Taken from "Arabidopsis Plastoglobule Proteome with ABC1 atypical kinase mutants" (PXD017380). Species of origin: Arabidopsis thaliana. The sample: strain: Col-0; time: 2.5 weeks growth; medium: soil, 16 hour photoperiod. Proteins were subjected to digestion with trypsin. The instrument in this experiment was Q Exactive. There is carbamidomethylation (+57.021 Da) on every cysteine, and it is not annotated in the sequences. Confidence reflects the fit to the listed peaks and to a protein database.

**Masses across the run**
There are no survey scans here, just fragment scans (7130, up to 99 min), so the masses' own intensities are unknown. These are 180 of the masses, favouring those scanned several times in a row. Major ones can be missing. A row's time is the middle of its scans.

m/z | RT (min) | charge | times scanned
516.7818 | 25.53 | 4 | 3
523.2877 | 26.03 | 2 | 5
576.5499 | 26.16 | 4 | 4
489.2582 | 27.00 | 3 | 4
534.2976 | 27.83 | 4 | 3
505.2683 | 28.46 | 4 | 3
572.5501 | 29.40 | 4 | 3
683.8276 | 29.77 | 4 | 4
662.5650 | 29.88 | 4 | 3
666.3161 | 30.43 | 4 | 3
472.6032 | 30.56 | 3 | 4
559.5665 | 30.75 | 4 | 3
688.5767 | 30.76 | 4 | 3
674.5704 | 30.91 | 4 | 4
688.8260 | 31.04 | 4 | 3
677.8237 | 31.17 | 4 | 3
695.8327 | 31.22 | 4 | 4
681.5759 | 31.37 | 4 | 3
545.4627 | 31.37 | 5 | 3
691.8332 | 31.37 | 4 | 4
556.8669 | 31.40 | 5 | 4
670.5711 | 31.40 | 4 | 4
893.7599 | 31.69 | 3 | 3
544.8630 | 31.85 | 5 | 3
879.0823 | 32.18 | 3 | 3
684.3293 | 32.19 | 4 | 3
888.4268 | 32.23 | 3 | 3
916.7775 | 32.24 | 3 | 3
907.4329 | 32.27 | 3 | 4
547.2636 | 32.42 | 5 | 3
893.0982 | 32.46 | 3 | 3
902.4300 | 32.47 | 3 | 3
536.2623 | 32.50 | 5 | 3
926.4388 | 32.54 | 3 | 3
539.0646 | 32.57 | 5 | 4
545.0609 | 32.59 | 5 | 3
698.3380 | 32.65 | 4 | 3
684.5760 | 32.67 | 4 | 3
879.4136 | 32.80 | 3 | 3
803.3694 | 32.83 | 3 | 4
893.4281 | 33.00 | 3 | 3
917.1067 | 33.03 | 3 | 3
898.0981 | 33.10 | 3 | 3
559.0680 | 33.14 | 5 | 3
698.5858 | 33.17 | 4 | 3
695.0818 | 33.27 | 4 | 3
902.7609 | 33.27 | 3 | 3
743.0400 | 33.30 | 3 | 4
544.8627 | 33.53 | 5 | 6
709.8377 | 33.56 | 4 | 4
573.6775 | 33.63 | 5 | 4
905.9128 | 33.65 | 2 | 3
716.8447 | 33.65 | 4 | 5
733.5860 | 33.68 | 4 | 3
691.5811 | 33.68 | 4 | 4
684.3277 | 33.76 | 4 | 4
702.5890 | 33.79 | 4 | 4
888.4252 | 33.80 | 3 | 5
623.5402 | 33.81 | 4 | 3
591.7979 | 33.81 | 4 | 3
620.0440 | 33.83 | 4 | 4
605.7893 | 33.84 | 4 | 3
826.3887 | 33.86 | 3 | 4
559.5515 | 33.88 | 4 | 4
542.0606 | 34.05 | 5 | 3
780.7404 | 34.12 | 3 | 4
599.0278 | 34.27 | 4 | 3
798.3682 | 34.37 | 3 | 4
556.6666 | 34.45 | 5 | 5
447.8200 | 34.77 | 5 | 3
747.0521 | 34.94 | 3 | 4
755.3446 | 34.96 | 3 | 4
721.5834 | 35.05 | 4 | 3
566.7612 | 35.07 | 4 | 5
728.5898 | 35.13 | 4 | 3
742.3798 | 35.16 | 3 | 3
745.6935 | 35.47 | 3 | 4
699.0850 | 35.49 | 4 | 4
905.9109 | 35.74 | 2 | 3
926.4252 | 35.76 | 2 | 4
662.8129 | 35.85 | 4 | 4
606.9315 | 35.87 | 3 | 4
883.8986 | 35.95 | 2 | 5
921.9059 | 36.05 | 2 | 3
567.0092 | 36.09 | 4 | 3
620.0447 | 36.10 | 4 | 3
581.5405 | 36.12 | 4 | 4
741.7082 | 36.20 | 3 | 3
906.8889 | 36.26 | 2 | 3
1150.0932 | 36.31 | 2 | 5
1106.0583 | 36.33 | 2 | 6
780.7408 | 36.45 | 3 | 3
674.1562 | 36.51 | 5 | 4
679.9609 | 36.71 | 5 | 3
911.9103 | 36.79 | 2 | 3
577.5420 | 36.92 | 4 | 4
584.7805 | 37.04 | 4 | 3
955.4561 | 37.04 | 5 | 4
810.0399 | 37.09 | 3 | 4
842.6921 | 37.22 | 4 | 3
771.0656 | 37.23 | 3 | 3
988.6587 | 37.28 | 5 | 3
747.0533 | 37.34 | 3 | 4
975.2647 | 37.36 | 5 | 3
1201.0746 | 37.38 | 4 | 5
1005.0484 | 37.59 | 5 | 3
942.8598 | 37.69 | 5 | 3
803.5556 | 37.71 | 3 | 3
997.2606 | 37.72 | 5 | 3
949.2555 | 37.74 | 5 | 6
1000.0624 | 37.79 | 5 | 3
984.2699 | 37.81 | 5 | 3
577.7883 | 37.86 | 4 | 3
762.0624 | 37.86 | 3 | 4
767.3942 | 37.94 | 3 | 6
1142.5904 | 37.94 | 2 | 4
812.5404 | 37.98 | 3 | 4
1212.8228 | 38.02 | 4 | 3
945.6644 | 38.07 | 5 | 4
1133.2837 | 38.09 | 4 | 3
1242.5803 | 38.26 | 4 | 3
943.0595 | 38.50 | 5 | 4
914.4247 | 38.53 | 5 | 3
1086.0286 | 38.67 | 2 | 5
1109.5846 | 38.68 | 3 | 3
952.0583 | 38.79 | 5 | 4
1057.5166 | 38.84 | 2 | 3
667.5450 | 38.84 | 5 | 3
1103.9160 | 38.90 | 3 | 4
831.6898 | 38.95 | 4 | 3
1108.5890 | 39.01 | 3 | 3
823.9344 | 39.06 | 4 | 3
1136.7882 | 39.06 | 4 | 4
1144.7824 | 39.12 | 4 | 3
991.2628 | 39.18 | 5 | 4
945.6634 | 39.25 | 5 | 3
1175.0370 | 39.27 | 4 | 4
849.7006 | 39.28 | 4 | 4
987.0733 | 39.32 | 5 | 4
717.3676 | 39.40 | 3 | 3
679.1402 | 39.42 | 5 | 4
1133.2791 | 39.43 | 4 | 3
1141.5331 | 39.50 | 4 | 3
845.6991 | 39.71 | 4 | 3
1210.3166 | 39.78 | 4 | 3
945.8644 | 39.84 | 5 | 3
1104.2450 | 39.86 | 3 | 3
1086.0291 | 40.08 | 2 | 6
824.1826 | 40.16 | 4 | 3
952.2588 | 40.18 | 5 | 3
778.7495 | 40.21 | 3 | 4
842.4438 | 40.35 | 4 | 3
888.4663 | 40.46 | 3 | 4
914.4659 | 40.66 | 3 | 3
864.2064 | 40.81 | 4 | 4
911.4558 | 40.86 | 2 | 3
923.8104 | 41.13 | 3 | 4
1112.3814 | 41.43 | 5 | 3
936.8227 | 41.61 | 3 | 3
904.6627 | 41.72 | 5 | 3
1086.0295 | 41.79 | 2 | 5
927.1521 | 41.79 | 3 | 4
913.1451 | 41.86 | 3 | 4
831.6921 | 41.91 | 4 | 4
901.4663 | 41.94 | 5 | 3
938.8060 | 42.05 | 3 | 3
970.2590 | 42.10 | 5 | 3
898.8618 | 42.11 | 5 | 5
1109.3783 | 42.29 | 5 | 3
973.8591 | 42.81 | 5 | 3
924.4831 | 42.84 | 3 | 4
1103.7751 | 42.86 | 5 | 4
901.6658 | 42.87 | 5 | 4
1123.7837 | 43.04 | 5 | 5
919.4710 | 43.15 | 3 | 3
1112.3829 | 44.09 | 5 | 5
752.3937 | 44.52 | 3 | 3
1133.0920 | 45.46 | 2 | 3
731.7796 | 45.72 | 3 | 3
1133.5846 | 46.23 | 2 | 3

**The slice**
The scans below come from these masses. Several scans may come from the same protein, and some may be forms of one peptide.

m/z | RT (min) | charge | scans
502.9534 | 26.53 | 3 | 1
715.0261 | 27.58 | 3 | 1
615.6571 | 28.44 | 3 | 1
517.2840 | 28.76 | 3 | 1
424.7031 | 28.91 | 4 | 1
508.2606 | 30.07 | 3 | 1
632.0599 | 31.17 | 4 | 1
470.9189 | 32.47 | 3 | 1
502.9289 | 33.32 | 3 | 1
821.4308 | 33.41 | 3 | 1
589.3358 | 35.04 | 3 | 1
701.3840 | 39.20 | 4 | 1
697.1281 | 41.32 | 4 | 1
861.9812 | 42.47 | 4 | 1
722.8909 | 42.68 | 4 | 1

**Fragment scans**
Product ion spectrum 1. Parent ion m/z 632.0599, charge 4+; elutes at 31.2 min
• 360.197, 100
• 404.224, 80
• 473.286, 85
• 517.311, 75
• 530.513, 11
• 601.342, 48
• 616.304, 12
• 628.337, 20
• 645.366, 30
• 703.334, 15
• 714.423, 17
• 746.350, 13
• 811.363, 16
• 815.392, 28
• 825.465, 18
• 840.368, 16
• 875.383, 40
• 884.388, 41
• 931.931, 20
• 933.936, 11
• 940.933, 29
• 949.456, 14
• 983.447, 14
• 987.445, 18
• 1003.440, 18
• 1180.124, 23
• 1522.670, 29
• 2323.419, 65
Proposed sequence: unidentified

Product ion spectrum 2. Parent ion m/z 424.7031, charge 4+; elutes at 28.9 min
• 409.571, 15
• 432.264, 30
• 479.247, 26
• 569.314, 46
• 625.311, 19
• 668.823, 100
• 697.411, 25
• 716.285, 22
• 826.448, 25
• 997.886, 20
Proposed sequence: IDMSEYMEKHAVSR - secure, 99%
Source protein: Chaperone protein ClpB3, chloroplastic (CLPB3, Q9LF37)
Labelled peaks: y4 at 432.26, y8^2 at 479.25, y5 at 569.31, y10^2 at 625.31, y11^2 at 668.82, y6 at 697.41, y7 at 826.45

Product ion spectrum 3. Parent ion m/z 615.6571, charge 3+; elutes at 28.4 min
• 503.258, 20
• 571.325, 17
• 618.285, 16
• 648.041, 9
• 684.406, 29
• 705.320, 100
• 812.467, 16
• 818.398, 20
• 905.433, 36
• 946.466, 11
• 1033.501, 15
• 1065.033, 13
Proposed sequence: KQISNLQQSISDAEQR - secure, 99%
Source protein: Keratin, type II cytoskeletal 1 (KRT1, P04264, Homo sapiens) (or a close relative), a common contaminant
Labelled peaks: y4 at 503.26, b5 at 571.33, y5 at 618.29, b6 at 684.41, y6 at 705.32, b7 at 812.47, y7 at 818.40, y8 at 905.43, y9 at 1033.50

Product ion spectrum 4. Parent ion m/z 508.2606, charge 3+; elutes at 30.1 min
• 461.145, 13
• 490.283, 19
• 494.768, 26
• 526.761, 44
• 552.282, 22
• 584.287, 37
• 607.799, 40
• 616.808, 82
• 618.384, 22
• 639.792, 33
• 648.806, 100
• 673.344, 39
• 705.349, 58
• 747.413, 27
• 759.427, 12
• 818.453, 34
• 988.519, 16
Proposed sequence: LLEDSM(+15.99)AEKMLAR - secure, 99%
Source protein: Chaperone protein ClpC1, chloroplastic (CLPC1, Q9FI56)
Labelled peaks: y4 at 490.28, y9-CH4SO^2 at 494.77, y9^2 at 526.76, y10-CH4SO^2 at 552.28, y10^2 at 584.29, y11-CH4SO^2 at 616.81, y5 at 618.38, y11-H2O^2 at 639.79, y11^2 at 648.81, y12-CH4SO^2 at 673.34, y12^2 at 705.35, y6 at 747.41, y7 at 818.45

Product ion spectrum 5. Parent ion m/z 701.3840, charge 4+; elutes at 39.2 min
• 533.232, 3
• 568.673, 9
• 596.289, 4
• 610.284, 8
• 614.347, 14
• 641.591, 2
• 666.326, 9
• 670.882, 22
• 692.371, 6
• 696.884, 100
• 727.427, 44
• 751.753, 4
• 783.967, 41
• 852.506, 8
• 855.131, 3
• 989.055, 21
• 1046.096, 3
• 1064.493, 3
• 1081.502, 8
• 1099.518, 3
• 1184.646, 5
Proposed sequence: QLGHNYIGSEHLLLGLLREGEGVAAR - probable, 90%
Source protein: Chaperone protein ClpC1, chloroplastic (CLPC1, Q9FI56) (or a close relative)
Labelled peaks: y16^3 at 568.67, b11-NH3^2 at 610.28, y12^2 at 614.35, b12-H2O^2 at 666.33, y13^2 at 670.88, parent-H2O^4 at 696.88, y14^2 at 727.43, y21^3 at 751.75, y15^2 at 783.97, y16^2 at 852.51, y19^2 at 989.06, b10-H2O at 1081.50, b10 at 1099.52

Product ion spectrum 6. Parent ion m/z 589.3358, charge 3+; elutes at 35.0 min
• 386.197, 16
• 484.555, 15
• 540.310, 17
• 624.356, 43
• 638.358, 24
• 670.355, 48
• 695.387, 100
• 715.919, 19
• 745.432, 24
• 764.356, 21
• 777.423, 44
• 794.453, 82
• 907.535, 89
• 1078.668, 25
Proposed sequence: VITLDM(+15.99)GLLVAGTKYR - probable, 90%
Source protein: Chaperone protein ClpC1, chloroplastic (CLPC1, Q9FI56) (or a close relative)
Labelled peaks: y5 at 624.36, y12-CH4SO^2 at 638.36, y12^2 at 670.36, y6 at 695.39, y14^2 at 777.42, y7 at 794.45, y8 at 907.54

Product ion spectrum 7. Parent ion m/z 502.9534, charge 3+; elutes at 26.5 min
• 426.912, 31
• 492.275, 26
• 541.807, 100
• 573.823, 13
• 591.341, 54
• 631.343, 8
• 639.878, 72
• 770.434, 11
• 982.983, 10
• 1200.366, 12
Proposed sequence: LDPVVGRQPQIER - probable, 90%
Source protein: Chaperone protein ClpC1, chloroplastic (CLPC1, Q9FI56) (or a close relative)
Labelled peaks: y11^3 at 426.91, y8^2 at 492.28, y9^2 at 541.81, y10^2 at 591.34, y11-NH3^2 at 631.34, y11^2 at 639.88

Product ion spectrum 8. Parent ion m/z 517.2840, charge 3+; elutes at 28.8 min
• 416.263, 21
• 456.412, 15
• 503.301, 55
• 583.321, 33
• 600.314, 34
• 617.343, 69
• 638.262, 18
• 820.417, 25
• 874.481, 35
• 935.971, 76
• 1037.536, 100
Proposed sequence: AAELKYGSLNSLQR - secure, 99%
Source protein: Chaperone protein ClpB3, chloroplastic (CLPB3, Q9LF37)
Labelled peaks: y3 at 416.26, y4 at 503.30, y10^2 at 583.32, y5-NH3 at 600.31, y5 at 617.34, b8 at 820.42, y8 at 874.48, y9 at 1037.54

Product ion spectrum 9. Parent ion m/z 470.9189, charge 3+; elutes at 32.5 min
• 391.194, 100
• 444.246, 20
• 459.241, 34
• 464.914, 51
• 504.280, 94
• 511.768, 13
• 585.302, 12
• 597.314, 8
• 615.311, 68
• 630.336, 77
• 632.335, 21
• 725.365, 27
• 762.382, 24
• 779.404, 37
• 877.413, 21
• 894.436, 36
Proposed sequence: QLFKDFQISER - secure, 99%
Source protein: Chaperone protein ClpB3, chloroplastic (CLPB3, Q9LF37)
Labelled peaks: y3 at 391.19, parent-H2O^3 at 464.91, y4 at 504.28, y8^2 at 511.77, y9^2 at 585.30, b5-NH3 at 615.31, b5 at 632.34, b6-NH3 at 762.38, b6 at 779.40, y7-NH3 at 877.41, y7 at 894.44

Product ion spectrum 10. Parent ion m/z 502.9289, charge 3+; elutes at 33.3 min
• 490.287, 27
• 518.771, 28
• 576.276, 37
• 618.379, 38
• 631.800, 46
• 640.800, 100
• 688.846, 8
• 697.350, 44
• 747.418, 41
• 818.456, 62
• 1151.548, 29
Against scan 4, this peptide measures about 16.00 Da lighter. Recurring here: scan 4's y4, y5, y6 and y7. Shifted by that mass, divided by the ion's charge: that scan's y9^2 to 518.77, y10^2 to 576.28, y11^2 to 640.80, y12^2 to 697.35.
Proposed sequence: LLEDSMAEKMLAR - secure, 99%
Source protein: Chaperone protein ClpC1, chloroplastic (CLPC1, Q9FI56)
Labelled peaks: y4 at 490.29, y9^2 at 518.77, y10^2 at 576.28, y5 at 618.38, y11-H2O^2 at 631.80, y11^2 at 640.80, y12^2 at 697.35, y6 at 747.42, y7 at 818.46, y10 at 1151.55

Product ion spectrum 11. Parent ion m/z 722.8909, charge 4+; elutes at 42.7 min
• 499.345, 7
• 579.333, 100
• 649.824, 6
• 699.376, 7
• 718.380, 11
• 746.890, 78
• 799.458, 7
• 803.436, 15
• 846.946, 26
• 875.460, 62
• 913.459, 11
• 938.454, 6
Proposed sequence: INITDAAVDLLGSLGYDPNYGARPVKR - probable, 90%
Source protein: Chaperone protein ClpB3, chloroplastic (CLPB3, Q9LF37)
Labelled peaks: y4 at 499.35, y10^2 at 579.33, b7 at 699.38, y12^2 at 718.38, y13^2 at 746.89, y14^2 at 803.44, y15^2 at 846.95, y16^2 at 875.46, b9 at 913.46

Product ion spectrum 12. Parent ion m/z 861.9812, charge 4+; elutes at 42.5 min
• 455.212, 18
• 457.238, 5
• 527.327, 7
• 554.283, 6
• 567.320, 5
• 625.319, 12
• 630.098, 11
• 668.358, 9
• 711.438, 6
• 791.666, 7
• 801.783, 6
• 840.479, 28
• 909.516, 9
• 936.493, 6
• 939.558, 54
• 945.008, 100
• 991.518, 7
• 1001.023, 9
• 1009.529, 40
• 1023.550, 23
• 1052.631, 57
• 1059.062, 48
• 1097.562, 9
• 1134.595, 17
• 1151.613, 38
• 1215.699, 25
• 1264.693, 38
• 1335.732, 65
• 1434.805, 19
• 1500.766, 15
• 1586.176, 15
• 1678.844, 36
Proposed sequence: LIQKDIEVLYLVEPIDEVAIQNLQTYKEK - secure, 99%
Source protein: Heat shock protein 90-5, chloroplastic (HSP90-5, Q9SIF2)
Labelled peaks: EPID internal at 455.21, PIDEV internal at 554.28, y4 at 567.32, PIDEVA internal at 625.32, y5 at 668.36, b6 at 711.44, b7 at 840.48, y7 at 909.52, y16-NH3^2 at 936.49, b8 at 939.56, y16^2 at 945.01, y17-NH3^2 at 1001.02, y17^2 at 1009.53, y8 at 1023.55, b9 at 1052.63, y18^2 at 1059.06, y9-NH3 at 1134.60, y9 at 1151.61, b10 at 1215.70, y10 at 1264.69, y11 at 1335.73, y12 at 1434.81, y14 at 1678.84

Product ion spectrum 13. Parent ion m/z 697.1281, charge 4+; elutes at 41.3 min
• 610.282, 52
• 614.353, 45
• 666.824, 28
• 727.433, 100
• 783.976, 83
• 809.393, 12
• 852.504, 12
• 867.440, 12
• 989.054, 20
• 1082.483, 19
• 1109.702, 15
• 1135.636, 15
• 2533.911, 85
Compared with scan 5, the neutral mass is about 17.02 Da lighter. Shared peaks include that scan's y12^2, y14^2, y15^2, y16^2 and y19^2.
Proposed sequence: (-17.03)-QLGHNYIGSEHLLLGLLREGEGVAAR - uncertain, 60%
Source protein: Chaperone protein ClpC1, chloroplastic (CLPC1, Q9FI56) (or a close relative), if the peptide is right
Labelled peaks: b11^2 at 610.28, y12^2 at 614.35, b12^2 at 666.82, y14^2 at 727.43, y15^2 at 783.98, b7 at 809.39, y16^2 at 852.50, y19^2 at 989.05

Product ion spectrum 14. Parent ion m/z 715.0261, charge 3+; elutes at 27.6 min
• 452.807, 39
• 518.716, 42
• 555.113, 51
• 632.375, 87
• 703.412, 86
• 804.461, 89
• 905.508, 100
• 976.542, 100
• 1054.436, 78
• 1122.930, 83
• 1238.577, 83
Proposed sequence: KPSYDSDSSSLATTASEKLR - probable, 90%
Source protein: 1,4-alpha-glucan-branching enzyme 2-1, chloroplastic/amyloplastic (SBE2.1, O23647)
Labelled peaks: b10-H2O^2 at 518.72, y5 at 632.38, y6 at 703.41, y7 at 804.46, y8 at 905.51, y9 at 976.54, b10 at 1054.44

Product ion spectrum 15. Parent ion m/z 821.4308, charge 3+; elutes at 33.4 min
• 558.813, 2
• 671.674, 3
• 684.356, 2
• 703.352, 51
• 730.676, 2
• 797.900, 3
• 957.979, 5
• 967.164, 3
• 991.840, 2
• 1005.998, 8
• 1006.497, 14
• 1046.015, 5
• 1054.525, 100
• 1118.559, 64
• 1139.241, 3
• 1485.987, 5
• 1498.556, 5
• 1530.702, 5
Proposed sequence: LIGAPPGYVGYEEGGQLTETVRR - uncertain, 60%
Source protein: Chaperone protein ClpB3, chloroplastic (CLPB3, Q9LF37), if the peptide is right
Labelled peaks: y10^2 at 558.81, y14^2 at 797.90, y18^2 at 1006.00, y18^2 13C at 1006.50, y19-NH3^2 at 1046.02, y19^2 at 1054.53, y21^2 at 1118.56

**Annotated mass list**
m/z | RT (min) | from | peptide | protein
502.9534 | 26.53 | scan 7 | LDPVVGRQPQIER | CLPC1 (or a close relative)
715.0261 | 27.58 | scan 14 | KPSYDSDSSSLATTASEKLR | SBE2.1
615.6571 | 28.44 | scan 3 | KQISNLQQSISDAEQR | KRT1 of Homo sapiens (or a close relative), a contaminant
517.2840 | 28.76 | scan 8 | AAELKYGSLNSLQR | CLPB3
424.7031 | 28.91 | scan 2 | IDMSEYMEKHAVSR | CLPB3
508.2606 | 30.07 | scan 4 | LLEDSM(+15.99)AEKMLAR | CLPC1
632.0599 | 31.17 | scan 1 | no label | -
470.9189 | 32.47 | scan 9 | QLFKDFQISER | CLPB3
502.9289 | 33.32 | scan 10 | LLEDSMAEKMLAR | CLPC1
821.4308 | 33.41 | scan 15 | LIGAPPGYVGYEEGGQLTETVRR (uncertain) | CLPB3, if the peptide is right
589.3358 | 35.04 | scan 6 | VITLDM(+15.99)GLLVAGTKYR | CLPC1 (or a close relative)
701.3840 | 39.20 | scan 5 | QLGHNYIGSEHLLLGLLREGEGVAAR | CLPC1 (or a close relative)
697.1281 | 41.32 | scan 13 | (-17.03)-QLGHNYIGSEHLLLGLLREGEGVAAR (uncertain) | CLPC1 (or a close relative), if the peptide is right
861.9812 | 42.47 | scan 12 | LIQKDIEVLYLVEPIDEVAIQNLQTYKEK | HSP90-5
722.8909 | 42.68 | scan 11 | INITDAAVDLLGSLGYDPNYGARPVKR | CLPB3

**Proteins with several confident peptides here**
- Scans 2, 8, 9 and 11: 4 peptides of Chaperone protein ClpB3, chloroplastic (CLPB3, Q9LF37). These scans cover residues 200-210, 574-587, 712-725 and 877-903 of its 968 residues. Scan 15 may belong here too.
- Scans 4, 5, 6, 7 and 10: 4 peptides of Chaperone protein ClpC1, chloroplastic (CLPC1, Q9FI56). These scans cover residues 190-215, 273-285, 333-348 and 875-887 of its 929 residues. 3 of the peptides could also come from a close relative. Scan 13 may belong here too.